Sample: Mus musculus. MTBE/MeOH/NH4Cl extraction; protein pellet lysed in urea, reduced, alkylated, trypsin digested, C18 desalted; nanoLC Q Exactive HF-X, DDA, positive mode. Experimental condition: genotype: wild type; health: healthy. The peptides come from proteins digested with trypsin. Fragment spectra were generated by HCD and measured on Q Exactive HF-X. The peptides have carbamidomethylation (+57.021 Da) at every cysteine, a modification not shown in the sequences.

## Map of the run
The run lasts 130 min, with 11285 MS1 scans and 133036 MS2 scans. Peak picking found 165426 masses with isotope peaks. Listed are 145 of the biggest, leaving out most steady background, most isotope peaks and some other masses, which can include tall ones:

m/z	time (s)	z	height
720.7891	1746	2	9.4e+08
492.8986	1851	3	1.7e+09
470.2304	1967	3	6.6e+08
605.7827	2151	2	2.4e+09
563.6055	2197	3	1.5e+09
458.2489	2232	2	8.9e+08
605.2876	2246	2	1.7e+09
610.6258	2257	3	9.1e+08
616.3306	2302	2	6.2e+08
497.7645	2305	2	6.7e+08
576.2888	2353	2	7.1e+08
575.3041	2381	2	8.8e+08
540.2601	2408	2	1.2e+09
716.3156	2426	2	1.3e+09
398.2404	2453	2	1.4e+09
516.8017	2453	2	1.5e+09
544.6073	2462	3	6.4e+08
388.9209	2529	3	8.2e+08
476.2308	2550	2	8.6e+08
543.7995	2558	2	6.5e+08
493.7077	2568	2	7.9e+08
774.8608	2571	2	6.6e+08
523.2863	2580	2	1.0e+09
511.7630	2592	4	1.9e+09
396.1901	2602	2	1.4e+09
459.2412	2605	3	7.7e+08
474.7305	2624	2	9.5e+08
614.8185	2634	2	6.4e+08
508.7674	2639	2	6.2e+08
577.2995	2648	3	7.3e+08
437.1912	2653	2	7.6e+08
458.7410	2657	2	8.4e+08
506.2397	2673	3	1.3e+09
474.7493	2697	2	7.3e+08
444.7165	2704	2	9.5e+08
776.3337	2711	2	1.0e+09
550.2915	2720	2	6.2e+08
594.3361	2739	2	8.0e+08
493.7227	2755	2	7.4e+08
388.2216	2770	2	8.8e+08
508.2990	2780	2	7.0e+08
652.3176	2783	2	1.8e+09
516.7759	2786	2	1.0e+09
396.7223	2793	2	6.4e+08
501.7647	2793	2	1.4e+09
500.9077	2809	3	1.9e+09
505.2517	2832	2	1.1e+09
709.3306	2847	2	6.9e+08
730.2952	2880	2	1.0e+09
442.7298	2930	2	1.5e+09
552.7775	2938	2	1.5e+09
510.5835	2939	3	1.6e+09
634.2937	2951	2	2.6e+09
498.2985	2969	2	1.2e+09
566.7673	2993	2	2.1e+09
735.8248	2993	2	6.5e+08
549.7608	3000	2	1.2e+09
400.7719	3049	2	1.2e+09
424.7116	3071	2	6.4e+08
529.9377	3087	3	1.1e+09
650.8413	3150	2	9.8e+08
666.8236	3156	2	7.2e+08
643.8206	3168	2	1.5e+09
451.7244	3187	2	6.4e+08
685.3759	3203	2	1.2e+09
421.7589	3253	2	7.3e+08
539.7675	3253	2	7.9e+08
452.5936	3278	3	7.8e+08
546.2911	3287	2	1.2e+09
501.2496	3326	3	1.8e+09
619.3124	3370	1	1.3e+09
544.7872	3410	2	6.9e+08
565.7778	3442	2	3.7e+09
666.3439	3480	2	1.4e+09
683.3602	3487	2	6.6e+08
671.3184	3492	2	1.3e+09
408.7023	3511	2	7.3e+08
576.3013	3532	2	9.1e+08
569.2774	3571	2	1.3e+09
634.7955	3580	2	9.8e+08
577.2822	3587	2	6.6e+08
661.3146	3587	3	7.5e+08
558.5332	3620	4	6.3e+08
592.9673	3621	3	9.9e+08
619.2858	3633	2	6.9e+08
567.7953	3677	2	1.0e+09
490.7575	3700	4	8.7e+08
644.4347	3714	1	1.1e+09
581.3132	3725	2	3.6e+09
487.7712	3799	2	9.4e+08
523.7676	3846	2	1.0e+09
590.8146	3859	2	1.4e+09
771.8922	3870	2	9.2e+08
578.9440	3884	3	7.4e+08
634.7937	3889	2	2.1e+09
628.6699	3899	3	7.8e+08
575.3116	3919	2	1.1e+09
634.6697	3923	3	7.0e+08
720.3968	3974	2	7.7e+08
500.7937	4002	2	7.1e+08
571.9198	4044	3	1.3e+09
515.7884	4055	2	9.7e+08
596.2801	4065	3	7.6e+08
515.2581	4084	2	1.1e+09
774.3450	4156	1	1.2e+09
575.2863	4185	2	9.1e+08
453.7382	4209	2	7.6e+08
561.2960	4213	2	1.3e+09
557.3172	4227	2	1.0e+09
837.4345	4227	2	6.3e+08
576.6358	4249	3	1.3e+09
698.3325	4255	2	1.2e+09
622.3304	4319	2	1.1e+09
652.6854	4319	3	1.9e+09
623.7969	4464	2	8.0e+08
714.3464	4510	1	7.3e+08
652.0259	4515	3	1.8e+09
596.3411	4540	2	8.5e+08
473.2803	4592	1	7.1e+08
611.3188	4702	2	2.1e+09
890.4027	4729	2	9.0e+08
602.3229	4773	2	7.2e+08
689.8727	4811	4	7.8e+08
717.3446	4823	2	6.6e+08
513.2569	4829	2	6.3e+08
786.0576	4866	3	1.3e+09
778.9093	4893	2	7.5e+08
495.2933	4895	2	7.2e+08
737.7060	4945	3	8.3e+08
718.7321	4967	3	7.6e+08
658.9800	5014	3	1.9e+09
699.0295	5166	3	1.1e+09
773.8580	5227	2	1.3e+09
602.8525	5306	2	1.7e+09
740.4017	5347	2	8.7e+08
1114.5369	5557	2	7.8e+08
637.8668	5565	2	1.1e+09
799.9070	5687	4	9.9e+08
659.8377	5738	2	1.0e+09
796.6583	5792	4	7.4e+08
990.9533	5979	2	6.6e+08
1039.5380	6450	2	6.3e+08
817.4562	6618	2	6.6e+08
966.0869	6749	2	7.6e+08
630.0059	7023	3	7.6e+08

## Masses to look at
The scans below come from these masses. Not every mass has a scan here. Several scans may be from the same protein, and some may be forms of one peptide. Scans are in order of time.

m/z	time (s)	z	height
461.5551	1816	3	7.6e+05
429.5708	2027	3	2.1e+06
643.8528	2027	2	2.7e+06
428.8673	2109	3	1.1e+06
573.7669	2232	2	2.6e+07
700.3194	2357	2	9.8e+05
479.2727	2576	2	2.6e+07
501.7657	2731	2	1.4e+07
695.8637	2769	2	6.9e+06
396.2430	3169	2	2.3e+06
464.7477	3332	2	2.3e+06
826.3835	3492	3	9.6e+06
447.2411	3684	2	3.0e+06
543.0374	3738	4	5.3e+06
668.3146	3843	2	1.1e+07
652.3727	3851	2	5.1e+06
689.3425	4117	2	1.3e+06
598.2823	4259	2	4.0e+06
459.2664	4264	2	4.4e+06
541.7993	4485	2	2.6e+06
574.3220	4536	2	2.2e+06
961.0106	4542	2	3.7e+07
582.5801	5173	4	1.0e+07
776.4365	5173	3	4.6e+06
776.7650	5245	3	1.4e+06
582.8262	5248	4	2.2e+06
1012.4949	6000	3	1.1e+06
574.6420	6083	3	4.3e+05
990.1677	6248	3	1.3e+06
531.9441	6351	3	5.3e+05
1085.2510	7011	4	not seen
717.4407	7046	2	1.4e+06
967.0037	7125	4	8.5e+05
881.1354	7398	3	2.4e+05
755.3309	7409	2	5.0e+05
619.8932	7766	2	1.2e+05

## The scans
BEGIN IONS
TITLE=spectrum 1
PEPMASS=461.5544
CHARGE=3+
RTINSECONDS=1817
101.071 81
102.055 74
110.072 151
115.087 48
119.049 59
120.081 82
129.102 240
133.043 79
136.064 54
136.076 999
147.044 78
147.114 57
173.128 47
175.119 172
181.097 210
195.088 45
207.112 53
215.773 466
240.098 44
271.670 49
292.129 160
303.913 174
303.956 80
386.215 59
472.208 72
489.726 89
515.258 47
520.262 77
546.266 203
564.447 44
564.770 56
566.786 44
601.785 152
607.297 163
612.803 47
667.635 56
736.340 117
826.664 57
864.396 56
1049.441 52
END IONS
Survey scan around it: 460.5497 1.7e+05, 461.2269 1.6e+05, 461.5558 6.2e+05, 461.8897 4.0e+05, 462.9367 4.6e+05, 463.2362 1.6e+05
Possible sequences:
1) YQLNQESCGKR: 99%
Source protein: Fractalkine (Cx3cl1, O35188)
Annotated peaks: immonium Q = 101.071, immonium E = 102.055, immonium C(cam) = 133.043, immonium Y = 136.076, y1 = 175.119, b2 = 292.129, y8++ = 489.726, y4 = 520.262, y9++ = 546.266, y10-NH3++ = 601.785, y5 = 607.297, y6 = 736.340, y7 = 864.396

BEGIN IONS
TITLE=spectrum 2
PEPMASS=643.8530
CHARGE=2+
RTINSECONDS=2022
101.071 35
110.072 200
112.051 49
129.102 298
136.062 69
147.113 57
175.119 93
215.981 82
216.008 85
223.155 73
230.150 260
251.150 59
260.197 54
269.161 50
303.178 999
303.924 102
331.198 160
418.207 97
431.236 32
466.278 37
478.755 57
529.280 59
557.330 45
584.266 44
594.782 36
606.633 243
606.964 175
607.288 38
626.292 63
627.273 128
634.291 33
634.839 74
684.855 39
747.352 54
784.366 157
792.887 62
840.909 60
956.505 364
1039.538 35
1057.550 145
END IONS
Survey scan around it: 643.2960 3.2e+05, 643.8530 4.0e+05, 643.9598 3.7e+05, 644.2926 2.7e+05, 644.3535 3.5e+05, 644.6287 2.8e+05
Possible sequences:
1) TKTPNTSPAELK: 90%
Source protein: Vitamin D-binding protein (Gc, P21614)
Annotated peaks: y1-H2O = 129.102, y1 = 147.113, b2 = 230.150, y2 = 260.197, b3 = 331.198, y9++ = 478.755, y10++ = 529.280, y5 = 557.330, y9 = 956.505, y10-H2O = 1039.538, y10 = 1057.550

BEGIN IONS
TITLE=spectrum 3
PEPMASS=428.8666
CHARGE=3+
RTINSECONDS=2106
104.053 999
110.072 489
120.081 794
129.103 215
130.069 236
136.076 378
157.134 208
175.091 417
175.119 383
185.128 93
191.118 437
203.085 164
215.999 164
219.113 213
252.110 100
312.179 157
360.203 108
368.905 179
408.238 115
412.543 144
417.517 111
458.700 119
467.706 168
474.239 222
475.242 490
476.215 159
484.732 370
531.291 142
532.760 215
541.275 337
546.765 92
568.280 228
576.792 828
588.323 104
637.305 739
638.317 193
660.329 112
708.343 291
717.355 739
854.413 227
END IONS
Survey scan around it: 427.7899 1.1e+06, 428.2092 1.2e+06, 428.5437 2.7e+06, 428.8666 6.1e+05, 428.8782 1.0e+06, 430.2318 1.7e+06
Possible sequences:
1) NGDHCLLYHR: 90%
Source protein: Ectonucleotide pyrophosphatase/phosphodiesterase family member 3 (Enpp3, Q6DYE8)
Annotated peaks: immonium H = 110.072, immonium Y = 136.076, y1 = 175.119, y2 = 312.179, y3 = 475.242, y4 = 588.323
Apparently also in the isolation window: MALNHGEEQVR/3 at m/z 428.54, with b2 = 203.085, y4 = 531.291, y5 = 660.329, y6 = 717.355, y7 = 854.413

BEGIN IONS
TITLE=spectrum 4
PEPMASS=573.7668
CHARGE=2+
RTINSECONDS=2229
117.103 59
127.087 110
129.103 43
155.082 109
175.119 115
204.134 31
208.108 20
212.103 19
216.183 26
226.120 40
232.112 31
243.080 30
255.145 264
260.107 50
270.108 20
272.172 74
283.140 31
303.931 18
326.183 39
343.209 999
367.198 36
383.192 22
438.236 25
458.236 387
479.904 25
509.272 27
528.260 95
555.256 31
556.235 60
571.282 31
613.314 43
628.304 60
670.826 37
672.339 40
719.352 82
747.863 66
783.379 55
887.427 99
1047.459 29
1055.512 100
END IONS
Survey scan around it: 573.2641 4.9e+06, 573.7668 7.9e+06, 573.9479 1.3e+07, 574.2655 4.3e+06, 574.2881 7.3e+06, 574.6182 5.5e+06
Possible sequences:
1) VCSQYAAYGK: 90%
Source protein: Vitamin D-binding protein (Gc, P21614)
Annotated peaks: y1-H2O = 129.103, y2 = 204.134, a2 = 232.112, b2 = 260.107, y3 = 367.198, y4 = 438.236, y5 = 509.272, y6 = 672.339, y8 = 887.427, y9 = 1047.459

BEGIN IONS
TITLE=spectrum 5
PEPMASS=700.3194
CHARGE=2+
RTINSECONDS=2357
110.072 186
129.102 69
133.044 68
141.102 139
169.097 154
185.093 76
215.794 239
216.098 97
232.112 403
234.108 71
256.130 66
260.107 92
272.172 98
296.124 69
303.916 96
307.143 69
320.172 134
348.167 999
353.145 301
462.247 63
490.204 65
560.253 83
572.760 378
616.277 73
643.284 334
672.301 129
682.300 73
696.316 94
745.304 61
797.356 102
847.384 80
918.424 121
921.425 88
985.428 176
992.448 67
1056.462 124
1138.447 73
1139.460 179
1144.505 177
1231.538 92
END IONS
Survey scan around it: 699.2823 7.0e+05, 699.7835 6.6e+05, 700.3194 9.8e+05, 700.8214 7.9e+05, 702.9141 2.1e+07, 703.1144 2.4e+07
Possible sequences:
1) APSPEAEDEEVAR: 90%
Source protein: Retinol dehydrogenase 13 (Rdh13, Q8CEE7)
Annotated peaks: a2 = 141.102, b2 = 169.097, b3 = 256.130, y10++ = 572.760, y11++ = 616.277, b7 = 682.300, y7 = 847.384, y8 = 918.424, y10 = 1144.505, y11 = 1231.538
Apparently also in the isolation window: GASQAGMTGYGM(+15.99)PR/2 at m/z 700.31, with b3 = 216.098, y2 = 272.172, y6 = 696.316, y7 = 797.356, y9 = 985.428, y10 = 1056.462

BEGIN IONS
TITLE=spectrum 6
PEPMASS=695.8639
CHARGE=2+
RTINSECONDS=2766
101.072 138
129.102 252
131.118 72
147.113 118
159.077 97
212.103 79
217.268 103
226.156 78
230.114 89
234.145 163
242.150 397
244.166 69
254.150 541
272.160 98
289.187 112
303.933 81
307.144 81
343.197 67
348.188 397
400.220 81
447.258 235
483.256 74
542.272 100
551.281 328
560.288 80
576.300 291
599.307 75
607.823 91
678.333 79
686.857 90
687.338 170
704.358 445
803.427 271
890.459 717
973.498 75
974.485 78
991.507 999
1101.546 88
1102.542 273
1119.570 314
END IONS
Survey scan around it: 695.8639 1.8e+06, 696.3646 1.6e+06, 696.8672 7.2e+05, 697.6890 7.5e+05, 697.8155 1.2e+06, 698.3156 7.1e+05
Possible sequences:
1) KSDIGSRPRCSK: 75%
Source protein: Ubiquitin carboxyl-terminal hydrolase 53 (Usp53, P15975), if the peptide is right
Annotated peaks: y1-H2O = 129.102, y1 = 147.113, y2 = 234.145, b5-H2O = 483.256, parent-H2O++ = 686.857, parent-NH3++ = 687.338, y6 = 803.427, y7 = 890.459

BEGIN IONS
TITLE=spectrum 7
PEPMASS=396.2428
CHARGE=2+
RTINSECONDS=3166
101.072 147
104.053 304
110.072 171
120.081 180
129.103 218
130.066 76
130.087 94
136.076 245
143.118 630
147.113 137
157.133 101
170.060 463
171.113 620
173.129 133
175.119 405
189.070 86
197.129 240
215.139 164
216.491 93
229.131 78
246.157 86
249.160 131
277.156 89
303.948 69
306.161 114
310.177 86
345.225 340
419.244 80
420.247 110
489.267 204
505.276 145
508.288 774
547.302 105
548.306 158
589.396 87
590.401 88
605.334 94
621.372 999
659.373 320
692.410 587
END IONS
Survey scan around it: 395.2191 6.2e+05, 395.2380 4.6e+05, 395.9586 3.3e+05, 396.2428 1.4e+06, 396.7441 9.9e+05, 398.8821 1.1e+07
Possible sequences:
1) VALYVAR: 99%
Source protein: Acetoacetyl-CoA synthetase (Aacs, Q9D2R0)
Annotated peaks: immonium Y = 136.076, a2 = 143.118, b2 = 171.113, y1 = 175.119, y2-NH3 = 229.131, y2 = 246.157, internal-LY-CO = 249.160, internal-LY = 277.156, y3 = 345.225, y4 = 508.288, y5 = 621.372, y6 = 692.410

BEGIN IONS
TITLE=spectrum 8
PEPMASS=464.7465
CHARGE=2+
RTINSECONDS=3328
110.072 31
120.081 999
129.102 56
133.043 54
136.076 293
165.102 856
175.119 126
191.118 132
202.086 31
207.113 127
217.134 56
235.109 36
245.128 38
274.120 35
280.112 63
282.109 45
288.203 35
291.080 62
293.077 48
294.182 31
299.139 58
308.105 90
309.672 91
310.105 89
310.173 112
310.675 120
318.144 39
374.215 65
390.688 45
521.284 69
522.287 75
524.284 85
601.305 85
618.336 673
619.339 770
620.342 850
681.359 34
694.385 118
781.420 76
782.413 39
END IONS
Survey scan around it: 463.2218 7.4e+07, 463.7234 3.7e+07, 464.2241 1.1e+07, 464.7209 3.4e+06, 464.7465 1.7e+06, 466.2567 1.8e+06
Possible sequences:
1) FSGIVYSR: 99%
Source protein: Acetoacetyl-CoA synthetase (Aacs, Q9D2R0)
Annotated peaks: immonium F = 120.081, immonium Y = 136.076, y1 = 175.119, a2 = 207.113, b2 = 235.109, y2-NH3 = 245.128, b3-H2O = 274.120, y5-NH3++ = 310.675, y4 = 524.284, y5-NH3 = 620.342, y6 = 694.385, y7 = 781.420

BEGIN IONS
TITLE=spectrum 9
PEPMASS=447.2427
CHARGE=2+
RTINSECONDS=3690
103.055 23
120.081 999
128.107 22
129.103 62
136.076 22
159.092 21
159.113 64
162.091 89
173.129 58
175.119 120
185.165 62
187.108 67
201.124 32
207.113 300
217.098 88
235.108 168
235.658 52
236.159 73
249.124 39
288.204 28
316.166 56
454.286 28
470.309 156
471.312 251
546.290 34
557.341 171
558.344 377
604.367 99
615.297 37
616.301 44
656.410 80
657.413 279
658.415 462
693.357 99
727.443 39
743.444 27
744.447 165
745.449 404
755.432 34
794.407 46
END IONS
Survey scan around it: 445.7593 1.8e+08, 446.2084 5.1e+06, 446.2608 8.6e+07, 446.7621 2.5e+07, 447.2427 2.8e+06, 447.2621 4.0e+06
Possible sequences:
1) VTFEELR: 99%
Source protein: Acetoacetyl-CoA synthetase (Aacs, Q9D2R0)
Annotated peaks: immonium F = 120.081, a2 = 173.129, y1 = 175.119, b2 = 201.124, y2 = 288.204, y4 = 546.290, y5 = 693.357, y6 = 794.407
Apparently also in the isolation window: FSVSPVVR/2 at m/z 445.76, with b2 = 235.108, y4 = 470.309, y5 = 557.341, y6 = 656.410, y7 = 743.444

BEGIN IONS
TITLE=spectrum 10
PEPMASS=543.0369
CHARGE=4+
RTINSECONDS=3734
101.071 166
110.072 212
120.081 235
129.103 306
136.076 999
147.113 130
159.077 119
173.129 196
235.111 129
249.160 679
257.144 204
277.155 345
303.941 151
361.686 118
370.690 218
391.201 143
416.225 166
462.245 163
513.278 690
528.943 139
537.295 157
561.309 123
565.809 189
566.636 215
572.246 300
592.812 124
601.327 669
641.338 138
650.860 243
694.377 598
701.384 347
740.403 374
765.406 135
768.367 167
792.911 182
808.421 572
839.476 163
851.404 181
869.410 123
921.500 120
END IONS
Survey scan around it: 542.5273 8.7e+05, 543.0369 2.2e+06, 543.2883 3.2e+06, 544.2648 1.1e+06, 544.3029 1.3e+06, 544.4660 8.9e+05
Possible sequences:
1) GEFHTPVTVAGPHVVQPSGPR: 99%
Source protein: Diamine oxidase [copper-containing] (Aoc1, Q8JZQ5)
Annotated peaks: immonium Q = 101.071, immonium H = 110.072, immonium F = 120.081, a2 = 159.077, y5++ = 257.144, y4 = 416.225, y5 = 513.278, y10++ = 537.295, y11++ = 565.809, b5 = 572.246, y12-NH3++ = 592.812, y12++ = 601.327, y6 = 641.338, y13++ = 650.860, y14++ = 701.384, y7 = 740.403, b7 = 768.367, y8 = 839.476, b8-H2O = 851.404, b8 = 869.410

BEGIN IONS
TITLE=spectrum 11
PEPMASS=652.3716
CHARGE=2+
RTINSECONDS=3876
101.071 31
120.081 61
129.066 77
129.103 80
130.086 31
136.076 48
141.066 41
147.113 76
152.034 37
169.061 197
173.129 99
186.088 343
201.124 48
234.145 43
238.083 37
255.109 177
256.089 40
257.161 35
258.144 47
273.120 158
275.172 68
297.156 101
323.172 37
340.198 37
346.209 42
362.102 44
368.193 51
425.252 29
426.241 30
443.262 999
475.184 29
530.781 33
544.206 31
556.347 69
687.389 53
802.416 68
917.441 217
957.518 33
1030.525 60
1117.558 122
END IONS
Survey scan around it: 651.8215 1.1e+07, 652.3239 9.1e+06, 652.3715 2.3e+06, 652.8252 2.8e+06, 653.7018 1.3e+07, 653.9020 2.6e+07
Possible sequences:
1) RTQVPEVFLSK: 90%
Source protein: Vitamin D-binding protein (Gc, P21614)
Annotated peaks: immonium Q = 101.071, immonium F = 120.081, y1-H2O = 129.103, y1-NH3 = 130.086, y1 = 147.113, y2 = 234.145, b8 = 957.518

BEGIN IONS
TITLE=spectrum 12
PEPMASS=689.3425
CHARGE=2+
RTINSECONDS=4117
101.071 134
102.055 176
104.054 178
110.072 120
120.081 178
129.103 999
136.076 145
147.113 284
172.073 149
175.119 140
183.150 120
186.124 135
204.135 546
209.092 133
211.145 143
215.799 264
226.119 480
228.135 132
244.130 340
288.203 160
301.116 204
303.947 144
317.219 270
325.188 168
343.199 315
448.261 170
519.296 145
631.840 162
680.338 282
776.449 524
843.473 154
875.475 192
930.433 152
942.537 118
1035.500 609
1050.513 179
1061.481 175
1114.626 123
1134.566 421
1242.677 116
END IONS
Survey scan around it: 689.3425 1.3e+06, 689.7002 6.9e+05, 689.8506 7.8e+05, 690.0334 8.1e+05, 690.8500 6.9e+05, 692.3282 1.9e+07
Possible sequences:
1) DKVCNELAMLGK: 90%
Source protein: Vitamin D-binding protein (Gc, P21614)
Annotated peaks: immonium E = 102.055, immonium M = 104.054, y1-H2O = 129.103, y1 = 147.113, y2-H2O = 186.124, y2 = 204.135, b2-H2O = 226.119, b2 = 244.130, y3 = 317.219, b3-H2O = 325.188, b3 = 343.199, y4 = 448.261, y5 = 519.296, y11++ = 631.840, parent-H2O++ = 680.338, y8 = 875.475, b8 = 930.433, y9 = 1035.500, b9 = 1061.481, y10 = 1134.566

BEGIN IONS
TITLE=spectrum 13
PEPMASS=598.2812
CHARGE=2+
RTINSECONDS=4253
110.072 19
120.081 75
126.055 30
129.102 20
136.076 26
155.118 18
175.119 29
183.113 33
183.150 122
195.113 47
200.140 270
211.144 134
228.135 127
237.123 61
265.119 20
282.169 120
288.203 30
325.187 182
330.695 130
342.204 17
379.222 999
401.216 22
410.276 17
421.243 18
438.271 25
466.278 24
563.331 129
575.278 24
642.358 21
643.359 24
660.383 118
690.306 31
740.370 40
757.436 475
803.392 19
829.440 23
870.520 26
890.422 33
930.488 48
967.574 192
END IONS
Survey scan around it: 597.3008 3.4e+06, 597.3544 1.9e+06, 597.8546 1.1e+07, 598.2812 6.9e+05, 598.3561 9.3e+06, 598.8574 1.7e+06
Possible sequences:
1) TGFSLDN(+0.98)GDLR: 80%
Source protein: NSFL1 cofactor p47 (Nsfl1c, Q9CZ44), if the peptide is right
Annotated peaks: immonium F = 120.081, y1 = 175.119, y2 = 288.203, y5 = 575.278, y6 = 690.306, y7 = 803.392, y8 = 890.422

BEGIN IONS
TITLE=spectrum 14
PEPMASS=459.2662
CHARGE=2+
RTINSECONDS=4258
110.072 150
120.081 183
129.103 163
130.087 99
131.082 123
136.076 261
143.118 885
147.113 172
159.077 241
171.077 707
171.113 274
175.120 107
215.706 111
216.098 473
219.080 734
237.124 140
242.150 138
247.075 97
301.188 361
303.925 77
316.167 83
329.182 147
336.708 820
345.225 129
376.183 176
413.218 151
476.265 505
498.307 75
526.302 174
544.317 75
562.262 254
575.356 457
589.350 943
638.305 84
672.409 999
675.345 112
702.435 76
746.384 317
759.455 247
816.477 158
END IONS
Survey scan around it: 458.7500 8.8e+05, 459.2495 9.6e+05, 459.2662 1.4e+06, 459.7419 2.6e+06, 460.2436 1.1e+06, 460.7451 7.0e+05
Possible sequences:
1) TGGIIMLGR: 99%
Source protein: Acetoacetyl-CoA synthetase (Aacs, Q9D2R0)
Annotated peaks: a2 = 131.082, b2 = 159.077, y1 = 175.120, b3 = 216.098, a4 = 301.188, b4 = 329.182, y3 = 345.225, y4 = 476.265, y5 = 589.350, y6 = 702.435, y7 = 759.455, y8 = 816.477
Apparently also in the isolation window: GIALWGGDK/2 at m/z 458.75, with y1 = 147.113, b2 = 171.113, b3 = 242.150, y4 = 376.183, y5 = 562.262, y6 = 675.345, y7 = 746.384

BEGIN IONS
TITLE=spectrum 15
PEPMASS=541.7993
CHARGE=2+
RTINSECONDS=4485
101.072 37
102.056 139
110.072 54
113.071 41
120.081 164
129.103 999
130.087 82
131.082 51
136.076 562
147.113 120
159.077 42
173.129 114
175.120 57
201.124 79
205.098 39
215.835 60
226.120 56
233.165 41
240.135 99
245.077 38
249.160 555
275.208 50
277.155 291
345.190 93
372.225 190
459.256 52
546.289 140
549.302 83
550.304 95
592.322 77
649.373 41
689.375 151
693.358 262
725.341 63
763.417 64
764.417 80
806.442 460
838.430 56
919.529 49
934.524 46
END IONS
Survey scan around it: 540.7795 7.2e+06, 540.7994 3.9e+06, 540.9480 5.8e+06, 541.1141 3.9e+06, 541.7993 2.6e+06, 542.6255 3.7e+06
Possible sequences:
1) YLLFSSPQK: 99%
Source protein: Diamine oxidase [copper-containing] (Aoc1, Q8JZQ5)
Annotated peaks: immonium Q = 101.072, immonium F = 120.081, y1-H2O = 129.103, y1-NH3 = 130.087, immonium Y = 136.076, y1 = 147.113, internal-PQ = 226.120, a2 = 249.160, b2 = 277.155, y3 = 372.225, y4 = 459.256, y5 = 546.289, y6 = 693.358, y7 = 806.442, y8 = 919.529
Apparently also in the isolation window: LCSAHGVLVPGGFGVR/3 at m/z 542.63, with y1 = 175.120, y6 = 592.322, y7 = 689.375, b7 = 725.341, b8 = 838.430

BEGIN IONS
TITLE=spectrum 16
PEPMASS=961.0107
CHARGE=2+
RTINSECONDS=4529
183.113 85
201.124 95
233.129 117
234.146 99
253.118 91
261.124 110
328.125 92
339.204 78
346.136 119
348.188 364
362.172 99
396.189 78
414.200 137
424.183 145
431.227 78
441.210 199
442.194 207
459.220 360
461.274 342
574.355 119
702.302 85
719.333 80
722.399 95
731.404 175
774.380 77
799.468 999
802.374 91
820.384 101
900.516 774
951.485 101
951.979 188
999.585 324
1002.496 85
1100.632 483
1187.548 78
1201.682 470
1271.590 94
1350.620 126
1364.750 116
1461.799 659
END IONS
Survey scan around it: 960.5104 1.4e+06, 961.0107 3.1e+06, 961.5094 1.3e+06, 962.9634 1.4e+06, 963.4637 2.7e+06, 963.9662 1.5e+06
Possible sequences:
1) LSGSNPYTTVTPQIINSK selected as M+1: 90%
Annotated peaks: b2-H2O = 183.113, b2 = 201.124, internal-PY-CO = 233.129, y2 = 234.146, internal-PY = 261.124, internal-PQI = 339.204, internal-SGSN = 346.136, y3 = 348.188, internal-PYT = 362.172, a5 = 431.227, b5-H2O = 441.210, b5-NH3 = 442.194, b5 = 459.220, y4 = 461.274, y5 = 574.355, b7 = 719.333, y13-H2O++ = 722.399, y13++ = 731.404, y7 = 799.468, b8-H2O = 802.374, b8 = 820.384, y8 = 900.516, y9 = 999.585, b10-H2O = 1002.496, y10 = 1100.632, y11 = 1201.682, y12 = 1364.750, y13 = 1461.799

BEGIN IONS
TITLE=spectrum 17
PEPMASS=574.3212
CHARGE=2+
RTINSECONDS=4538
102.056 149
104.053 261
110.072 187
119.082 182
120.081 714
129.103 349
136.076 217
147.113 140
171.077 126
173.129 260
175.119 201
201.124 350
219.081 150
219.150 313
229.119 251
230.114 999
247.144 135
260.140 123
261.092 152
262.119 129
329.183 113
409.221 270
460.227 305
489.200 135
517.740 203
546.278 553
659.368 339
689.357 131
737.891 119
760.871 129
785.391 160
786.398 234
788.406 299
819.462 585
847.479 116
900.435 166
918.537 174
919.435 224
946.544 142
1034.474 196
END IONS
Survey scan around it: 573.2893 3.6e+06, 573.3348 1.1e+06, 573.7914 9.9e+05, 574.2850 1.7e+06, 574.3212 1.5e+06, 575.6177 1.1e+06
Possible sequences:
1) TQVPEVFLSK: 90%
Source protein: Vitamin D-binding protein (Gc, P21614)
Annotated peaks: immonium E = 102.056, immonium F = 120.081, y1-H2O = 129.103, y1 = 147.113, b2 = 230.114, b3 = 329.183, y7 = 819.462, y8 = 918.537

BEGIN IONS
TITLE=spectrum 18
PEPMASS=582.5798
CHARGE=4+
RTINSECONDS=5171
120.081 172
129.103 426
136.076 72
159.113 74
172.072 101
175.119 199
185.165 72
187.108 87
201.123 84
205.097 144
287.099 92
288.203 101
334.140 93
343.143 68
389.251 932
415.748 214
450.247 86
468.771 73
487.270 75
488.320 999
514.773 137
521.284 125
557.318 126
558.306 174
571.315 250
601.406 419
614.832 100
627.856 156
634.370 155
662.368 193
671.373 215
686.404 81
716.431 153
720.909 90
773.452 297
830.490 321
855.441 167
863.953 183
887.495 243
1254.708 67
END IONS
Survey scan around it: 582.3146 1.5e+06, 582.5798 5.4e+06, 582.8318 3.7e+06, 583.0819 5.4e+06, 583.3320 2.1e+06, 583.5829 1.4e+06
Possible sequences:
1) KVAGMAKPNMIISVNGDLVTIR: 99%
Source protein: Fatty acid-binding protein, adipocyte (Fabp4, P04117)
Annotated peaks: internal-SV-CO = 159.113, internal-NG = 172.072, y1 = 175.119, internal-SV = 187.108, internal-IS = 201.123, internal-NGD = 287.099, y2 = 288.203, internal-PNM = 343.143, y3 = 389.251, b5 = 487.270, y4 = 488.320, b10++ = 514.773, b6 = 558.306, b11++ = 571.315, y5 = 601.406, b12++ = 627.856, b13-H2O++ = 662.368, b13++ = 671.373, b7 = 686.404, y6 = 716.431, b14++ = 720.909, y7 = 773.452, b17-NH3++ = 855.441, b17++ = 863.953, y8 = 887.495, b12 = 1254.708

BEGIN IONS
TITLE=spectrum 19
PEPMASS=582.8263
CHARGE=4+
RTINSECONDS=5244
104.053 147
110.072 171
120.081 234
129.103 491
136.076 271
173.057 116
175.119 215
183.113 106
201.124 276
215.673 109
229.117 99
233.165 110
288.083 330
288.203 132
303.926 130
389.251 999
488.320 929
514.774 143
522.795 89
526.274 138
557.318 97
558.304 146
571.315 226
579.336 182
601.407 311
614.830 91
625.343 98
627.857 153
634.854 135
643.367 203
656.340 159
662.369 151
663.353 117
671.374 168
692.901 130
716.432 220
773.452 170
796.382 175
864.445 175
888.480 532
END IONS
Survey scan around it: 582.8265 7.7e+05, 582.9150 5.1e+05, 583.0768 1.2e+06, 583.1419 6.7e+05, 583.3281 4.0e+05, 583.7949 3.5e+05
Compared with scan 18, this peptide measures about 0.99 Da heavier. The peaks in common include that scan's b13++, y1, y2, y3, y4, y5, y6 and y7. Moved by the same mass, divided by the ion's charge: scan 18's b17++ to 864.445, y8 to 888.480.
Possible sequences:
1) KVAGMAKPNMIISVN(+0.98)GDLVTIR: 99%
Source protein: Fatty acid-binding protein, adipocyte (Fabp4, P04117)
Annotated peaks: immonium M = 104.053, internal-N(+0.98)G = 173.057, y1 = 175.119, internal-IS-H2O = 183.113, internal-IS = 201.124, internal-DL = 229.117, internal-N(+0.98)GD = 288.083, y2 = 288.203, y3 = 389.251, y4 = 488.320, b10++ = 514.774, b6 = 558.304, b11++ = 571.315, y5 = 601.407, b12++ = 627.857, internal-PNMIIS = 656.340, b13-H2O++ = 662.369, b13++ = 671.374, y6 = 716.432, y7 = 773.452, b17++ = 864.445, y8 = 888.480

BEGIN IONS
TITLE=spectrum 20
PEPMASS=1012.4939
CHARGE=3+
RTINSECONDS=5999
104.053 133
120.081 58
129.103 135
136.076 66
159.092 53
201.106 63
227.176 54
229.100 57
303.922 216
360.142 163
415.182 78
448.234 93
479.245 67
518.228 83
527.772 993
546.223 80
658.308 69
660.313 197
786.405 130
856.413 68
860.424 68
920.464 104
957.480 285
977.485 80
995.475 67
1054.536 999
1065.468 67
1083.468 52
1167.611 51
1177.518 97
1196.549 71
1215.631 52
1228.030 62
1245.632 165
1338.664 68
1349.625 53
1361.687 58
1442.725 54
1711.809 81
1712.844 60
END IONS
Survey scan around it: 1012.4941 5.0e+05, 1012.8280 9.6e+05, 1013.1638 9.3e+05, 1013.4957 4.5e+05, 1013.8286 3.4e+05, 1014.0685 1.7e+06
Possible sequences:
1) MPMWSSYTVLKPGDTSSLPPTVPDCLR: 99%
Source protein: Ectonucleotide pyrophosphatase/phosphodiesterase family member 3 (Enpp3, Q6DYE8)
Annotated peaks: immonium M = 104.053, immonium Y = 136.076, immonium W = 159.092, a2 = 201.106, b2 = 229.100, b3 = 360.142, internal-PMW = 415.182, y3 = 448.234, y8++ = 479.245, a4 = 518.228, y9++ = 527.772, b4 = 546.223, y5 = 660.313, y16++ = 856.413, y7 = 860.424, y17++ = 920.464, y8 = 957.480, y9 = 1054.536, b9-H2O = 1065.468, b9 = 1083.468, y10 = 1167.611, b10 = 1196.549, y23++ = 1245.632, y24++ = 1338.664, y13 = 1442.725, y16 = 1711.809

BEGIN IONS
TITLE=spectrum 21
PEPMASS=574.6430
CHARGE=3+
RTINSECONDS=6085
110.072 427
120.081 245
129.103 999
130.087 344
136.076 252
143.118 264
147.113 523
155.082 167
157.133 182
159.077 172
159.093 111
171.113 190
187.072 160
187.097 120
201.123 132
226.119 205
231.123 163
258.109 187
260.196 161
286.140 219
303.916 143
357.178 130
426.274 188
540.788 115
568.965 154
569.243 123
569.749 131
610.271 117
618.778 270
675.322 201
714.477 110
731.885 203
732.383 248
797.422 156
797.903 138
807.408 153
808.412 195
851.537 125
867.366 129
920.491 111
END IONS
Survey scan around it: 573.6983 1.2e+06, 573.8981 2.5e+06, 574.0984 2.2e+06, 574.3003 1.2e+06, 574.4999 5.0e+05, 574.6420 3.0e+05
Possible sequences:
1) KMWDYFHEVLLIK: 99%
Source protein: Ectonucleotide pyrophosphatase/phosphodiesterase family member 3 (Enpp3, Q6DYE8)
Annotated peaks: immonium H = 110.072, immonium F = 120.081, y1-H2O = 129.103, y1-NH3 = 130.087, immonium Y = 136.076, y1 = 147.113, immonium W = 159.093, y2 = 260.196, y7++ = 426.274, parent-NH3+++ = 568.965, b8++ = 569.243, b8++ M+1 = 569.749, b9-NH3++ = 610.271, b9++ = 618.778, b10++ = 675.322, y6 = 714.477, y11++ = 731.885, y11++ M+1 = 732.383, y12++ = 797.422, y7 = 851.537

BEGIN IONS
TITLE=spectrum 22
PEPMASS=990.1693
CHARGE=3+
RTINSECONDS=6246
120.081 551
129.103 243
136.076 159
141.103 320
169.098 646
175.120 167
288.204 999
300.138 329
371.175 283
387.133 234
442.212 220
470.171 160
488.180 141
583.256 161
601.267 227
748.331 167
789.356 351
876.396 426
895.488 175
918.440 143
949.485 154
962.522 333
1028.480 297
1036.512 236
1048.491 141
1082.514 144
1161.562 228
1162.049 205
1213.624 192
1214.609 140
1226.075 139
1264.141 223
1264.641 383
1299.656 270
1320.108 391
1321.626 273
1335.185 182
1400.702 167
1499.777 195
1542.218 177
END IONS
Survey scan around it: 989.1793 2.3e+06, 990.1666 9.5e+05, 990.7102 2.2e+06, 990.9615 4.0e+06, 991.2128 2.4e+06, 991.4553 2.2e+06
Possible sequences:
1) PAMAATSFVLMTTFPNKELADENQTLK: 90%
Source protein: NSFL1 cofactor p47 (Nsfl1c, Q9CZ44)
Annotated peaks: immonium F = 120.081, y1-H2O = 129.103, a2 = 141.103, b2 = 169.098, b3 = 300.138, b4 = 371.175, b5 = 442.212, y21++ = 1213.624, y22++ = 1264.141, y22++ M+1 = 1264.641, y23++ = 1299.656, y24++ = 1335.185, y25++ = 1400.702, y13 = 1499.777

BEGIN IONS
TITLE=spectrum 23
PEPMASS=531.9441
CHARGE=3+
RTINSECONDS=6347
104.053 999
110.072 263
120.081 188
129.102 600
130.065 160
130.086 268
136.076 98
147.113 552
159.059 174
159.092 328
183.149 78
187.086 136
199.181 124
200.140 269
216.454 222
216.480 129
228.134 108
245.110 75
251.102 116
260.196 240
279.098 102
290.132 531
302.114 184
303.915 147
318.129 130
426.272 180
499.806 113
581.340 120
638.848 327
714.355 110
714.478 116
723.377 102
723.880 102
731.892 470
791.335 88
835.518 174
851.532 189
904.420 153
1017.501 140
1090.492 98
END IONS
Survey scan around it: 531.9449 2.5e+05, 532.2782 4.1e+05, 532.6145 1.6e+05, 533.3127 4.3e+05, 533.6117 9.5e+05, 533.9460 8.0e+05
Compared with scan 21, this peptide measures about 128.10 Da lighter. Shared peaks include that scan's y1, y2, y6, y7, y7++ and y11++.
Possible sequences:
1) MWDYFHEVLLIK: 99%
Source protein: Ectonucleotide pyrophosphatase/phosphodiesterase family member 3 (Enpp3, Q6DYE8)
Annotated peaks: immonium M = 104.053, immonium H = 110.072, immonium F = 120.081, y1-H2O = 129.102, y1-NH3 = 130.086, immonium Y = 136.076, y1 = 147.113, immonium W = 159.092, internal-DY-CO = 251.102, y2 = 260.196, internal-DY = 279.098, a2 = 290.132, internal-WD = 302.114, b2 = 318.129, y7++ = 426.272, y8++ = 499.806, y9++ = 581.340, y10++ = 638.848, y6 = 714.478, y11-NH3++ = 723.377, y11-NH3++ M+1 = 723.880, y11++ = 731.892, y7 = 851.532

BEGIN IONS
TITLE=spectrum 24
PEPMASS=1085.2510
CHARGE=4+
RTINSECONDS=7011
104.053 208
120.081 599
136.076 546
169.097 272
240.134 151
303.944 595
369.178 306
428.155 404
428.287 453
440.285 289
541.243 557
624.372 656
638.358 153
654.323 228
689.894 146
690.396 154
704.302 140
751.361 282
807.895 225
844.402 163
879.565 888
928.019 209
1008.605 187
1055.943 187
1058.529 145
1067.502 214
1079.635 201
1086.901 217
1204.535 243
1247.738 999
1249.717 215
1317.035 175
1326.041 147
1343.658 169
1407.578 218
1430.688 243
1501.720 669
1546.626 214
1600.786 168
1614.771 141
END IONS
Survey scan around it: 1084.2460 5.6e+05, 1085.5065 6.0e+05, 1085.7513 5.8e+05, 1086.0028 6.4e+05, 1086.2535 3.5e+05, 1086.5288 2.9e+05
Possible sequences:
1) KNSKFEECCQENTPMNIFMCTYFMPAAEPLQLPAIK: 60%
Source protein: Vitamin D-binding protein (Gc, P21614), if the peptide is right
Annotated peaks: immonium M = 104.053, immonium F = 120.081, immonium Y = 136.076, internal-PA = 169.097, internal-PAA = 240.134, internal-PAAE = 369.178, y4 = 428.287, y8++ = 440.285, y12++ = 624.372, y13++ = 689.894, y13++ M+1 = 690.396, b17+++ = 704.302, y8 = 879.565, y9 = 1008.605, b17++ = 1055.943, y10 = 1079.635, y12 = 1247.738, b21-NH3++ = 1317.035

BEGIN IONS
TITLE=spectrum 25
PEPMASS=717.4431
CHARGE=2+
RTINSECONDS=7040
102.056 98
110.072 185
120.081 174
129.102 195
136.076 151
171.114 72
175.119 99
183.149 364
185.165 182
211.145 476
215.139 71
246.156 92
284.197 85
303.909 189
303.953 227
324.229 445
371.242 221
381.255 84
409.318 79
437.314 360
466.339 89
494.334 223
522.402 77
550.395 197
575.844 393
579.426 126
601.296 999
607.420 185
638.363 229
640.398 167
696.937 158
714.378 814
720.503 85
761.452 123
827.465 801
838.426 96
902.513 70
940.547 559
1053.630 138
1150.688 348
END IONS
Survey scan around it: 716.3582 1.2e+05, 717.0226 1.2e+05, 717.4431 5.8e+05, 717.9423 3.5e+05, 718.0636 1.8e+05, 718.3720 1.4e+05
Possible sequences:
1) LGLPLLLLPEEAR: 99%
Source protein: tRNA-splicing endonuclease subunit Sen34 (Tsen34, Q8BMZ5)
Annotated peaks: immonium E = 102.056, b2 = 171.114, y1 = 175.119, internal-LP-CO = 183.149, internal-LP = 211.145, y2 = 246.156, b3 = 284.197, internal-LPL = 324.229, b4 = 381.255, internal-LPLL = 437.314, a5 = 466.339, b5 = 494.334, internal-PLLLL = 550.395, y10++ = 575.844, a6 = 579.426, y5 = 601.296, b6 = 607.420, y6 = 714.378, b7 = 720.503, y7 = 827.465, y8 = 940.547, y9 = 1053.630, y10 = 1150.688

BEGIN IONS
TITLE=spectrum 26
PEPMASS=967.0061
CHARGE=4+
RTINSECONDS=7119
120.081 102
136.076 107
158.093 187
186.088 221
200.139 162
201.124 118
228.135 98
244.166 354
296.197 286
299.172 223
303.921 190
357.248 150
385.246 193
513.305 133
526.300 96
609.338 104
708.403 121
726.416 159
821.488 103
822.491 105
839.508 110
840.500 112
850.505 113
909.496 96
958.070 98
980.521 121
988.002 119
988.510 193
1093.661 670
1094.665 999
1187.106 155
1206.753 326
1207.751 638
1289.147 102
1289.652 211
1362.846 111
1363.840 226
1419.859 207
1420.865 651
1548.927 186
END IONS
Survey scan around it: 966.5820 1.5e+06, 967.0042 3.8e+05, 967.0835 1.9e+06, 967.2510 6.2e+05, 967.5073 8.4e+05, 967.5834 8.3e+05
Possible sequences:
1) NAIGGKFPLYNLGFGNNLNYNFLETLALENHGLAR: 60%
Source protein: Inter-alpha-trypsin inhibitor heavy chain H3 (Itih3, Q61704), if the peptide is right
Annotated peaks: immonium F = 120.081, immonium Y = 136.076, a2 = 158.093, b2 = 186.088, b3 = 299.172, y8 = 909.496, y9 = 980.521, y17++ = 988.002, y17++ M+1 = 988.510, y21++ = 1187.106, y23++ = 1289.147, y23++ M+1 = 1289.652

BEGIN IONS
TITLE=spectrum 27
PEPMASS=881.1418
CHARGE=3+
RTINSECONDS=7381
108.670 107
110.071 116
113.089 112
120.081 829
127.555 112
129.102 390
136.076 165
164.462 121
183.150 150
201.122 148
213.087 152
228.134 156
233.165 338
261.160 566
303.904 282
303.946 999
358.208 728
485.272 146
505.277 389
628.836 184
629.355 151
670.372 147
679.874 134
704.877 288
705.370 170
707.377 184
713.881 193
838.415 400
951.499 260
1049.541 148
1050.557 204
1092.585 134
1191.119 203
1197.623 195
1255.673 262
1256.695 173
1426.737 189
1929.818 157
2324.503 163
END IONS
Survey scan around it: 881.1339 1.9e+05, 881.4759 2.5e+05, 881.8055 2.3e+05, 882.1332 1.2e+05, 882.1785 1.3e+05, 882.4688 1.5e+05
Possible sequences:
1) LFIVDARPAMAATSFVLMTTFPNK: 90%
Source protein: NSFL1 cofactor p47 (Nsfl1c, Q9CZ44)
Annotated peaks: immonium F = 120.081, y1-H2O = 129.102, a2 = 233.165, b2 = 261.160, y3 = 358.208, y4 = 505.277, b12++ = 628.836, b13-H2O++ = 670.372, y6 = 707.377, b14-H2O++ = 713.881, y7 = 838.415, y8 = 951.499, y9 = 1050.557, b22++ = 1191.119, y10 = 1197.623, y23-H2O++ = 1255.673, b12 = 1256.695, b14-H2O = 1426.737

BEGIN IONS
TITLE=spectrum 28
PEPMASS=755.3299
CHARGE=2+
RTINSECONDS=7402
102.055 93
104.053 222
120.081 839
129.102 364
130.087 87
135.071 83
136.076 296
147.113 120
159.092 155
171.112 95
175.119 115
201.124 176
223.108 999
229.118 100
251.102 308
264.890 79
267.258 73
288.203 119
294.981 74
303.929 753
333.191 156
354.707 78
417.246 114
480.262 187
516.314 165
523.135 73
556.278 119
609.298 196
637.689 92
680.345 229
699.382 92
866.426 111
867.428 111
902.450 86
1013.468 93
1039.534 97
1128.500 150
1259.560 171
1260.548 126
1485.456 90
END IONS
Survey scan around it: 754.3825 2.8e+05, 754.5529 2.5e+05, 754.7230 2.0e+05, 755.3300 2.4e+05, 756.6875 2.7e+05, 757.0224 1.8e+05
Possible sequences:
1) SYMDFWAEFWK: 99%
Source protein: Acetoacetyl-CoA synthetase (Aacs, Q9D2R0)
Annotated peaks: immonium E = 102.055, immonium M = 104.053, immonium F = 120.081, y1-H2O = 129.102, y1-NH3 = 130.087, immonium Y = 136.076, y1 = 147.113, immonium W = 159.092, a2 = 223.108, b2 = 251.102, y2 = 333.191, y3 = 480.262, y4 = 609.298, y5 = 680.345, y6 = 866.426, y6 M+1 = 867.428, y8 = 1128.500, y9 = 1259.560

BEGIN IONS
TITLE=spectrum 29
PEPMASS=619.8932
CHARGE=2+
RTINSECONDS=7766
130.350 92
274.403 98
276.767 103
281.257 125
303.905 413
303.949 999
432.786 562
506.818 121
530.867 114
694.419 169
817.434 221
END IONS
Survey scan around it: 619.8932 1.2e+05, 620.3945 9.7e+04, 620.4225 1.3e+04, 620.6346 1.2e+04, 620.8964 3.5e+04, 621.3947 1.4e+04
Possible sequences:
1) KLPGLGQRTLR: 30%
Source protein: Uncharacterized protein (D630002J18Rik, Q8C738), if the peptide is right
Annotated peaks: b7 = 694.419

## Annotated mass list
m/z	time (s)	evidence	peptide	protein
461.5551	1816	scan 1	YQLNQESCGKR	Cx3cl1
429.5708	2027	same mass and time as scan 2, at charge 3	TKTPNTSPAELK	Gc
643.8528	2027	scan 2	TKTPNTSPAELK	Gc
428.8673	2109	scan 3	NGDHCLLYHR	Enpp3
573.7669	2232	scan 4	VCSQYAAYGK	Gc
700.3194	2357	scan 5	APSPEAEDEEVAR	Rdh13
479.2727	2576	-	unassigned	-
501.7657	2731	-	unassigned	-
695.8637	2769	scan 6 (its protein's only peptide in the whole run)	KSDIGSRPRCSK (uncertain)	Usp53, if the peptide is right (rests on one peptide)
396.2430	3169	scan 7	VALYVAR	Aacs
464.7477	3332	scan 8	FSGIVYSR	Aacs
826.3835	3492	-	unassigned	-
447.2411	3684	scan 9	VTFEELR	Aacs
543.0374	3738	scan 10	GEFHTPVTVAGPHVVQPSGPR	Aoc1
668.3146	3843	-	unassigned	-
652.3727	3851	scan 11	RTQVPEVFLSK	Gc
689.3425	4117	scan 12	DKVCNELAMLGK	Gc
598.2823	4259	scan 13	TGFSLDN(+0.98)GDLR (uncertain)	Nsfl1c, if the peptide is right
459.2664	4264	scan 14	TGGIIMLGR	Aacs
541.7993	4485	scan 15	YLLFSSPQK	Aoc1
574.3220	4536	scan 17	TQVPEVFLSK	Gc
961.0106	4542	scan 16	LSGSNPYTTVTPQIINSK selected as M+1	-
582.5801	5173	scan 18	KVAGMAKPNMIISVNGDLVTIR	Fabp4
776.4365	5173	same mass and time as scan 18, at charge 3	KVAGMAKPNMIISVNGDLVTIR	Fabp4
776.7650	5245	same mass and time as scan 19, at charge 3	KVAGMAKPNMIISVN(+0.98)GDLVTIR	Fabp4
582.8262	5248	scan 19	KVAGMAKPNMIISVN(+0.98)GDLVTIR	Fabp4
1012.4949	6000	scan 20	MPMWSSYTVLKPGDTSSLPPTVPDCLR	Enpp3
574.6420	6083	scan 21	KMWDYFHEVLLIK	Enpp3
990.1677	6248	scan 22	PAMAATSFVLMTTFPNKELADENQTLK	Nsfl1c
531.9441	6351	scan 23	MWDYFHEVLLIK	Enpp3
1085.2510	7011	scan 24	KNSKFEECCQENTPMNIFMCTYFMPAAEPLQLPAIK (uncertain)	Gc, if the peptide is right
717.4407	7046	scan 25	LGLPLLLLPEEAR	Tsen34
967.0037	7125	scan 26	NAIGGKFPLYNLGFGNNLNYNFLETLALENHGLAR (uncertain)	Itih3, if the peptide is right
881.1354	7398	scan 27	LFIVDARPAMAATSFVLMTTFPNK	Nsfl1c
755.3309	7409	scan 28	SYMDFWAEFWK	Aacs
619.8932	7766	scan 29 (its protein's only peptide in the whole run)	KLPGLGQRTLR (only a guess)	Uncharacterized protein (Q8C738), if the peptide is right (rests on one peptide)

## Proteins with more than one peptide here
- Scans 2, 4, 11, 12 and 17: 5 peptides of Vitamin D-binding protein (Gc, P21614). These scans cover residues 26-37, 219-228, 353-363 and 428-439 of its 476 residues. Scan 24 may belong here too.
- Scans 3, 20, 21 and 23: 4 peptides of Ectonucleotide pyrophosphatase/phosphodiesterase family member 3 (Enpp3, Q6DYE8). These scans cover residues 619-628, 640-666 and 722-734 of its 874 residues.
- Scans 7, 8, 9, 14 and 28: 5 peptides of Acetoacetyl-CoA synthetase (Aacs, Q9D2R0). These scans cover residues 57-75, 114-120, 129-135 and 531-539 of its 672 residues.
- Scans 10 and 15: 2 peptides of Diamine oxidase [copper-containing] (Aoc1, Q8JZQ5). These scans cover residues 289-309 and 576-584 of its 751 residues.
- Scans 22 and 27: 2 peptides of NSFL1 cofactor p47 (Nsfl1c, Q9CZ44). These scans cover residues 323-356 of its 370 residues. Scan 13 may belong here too.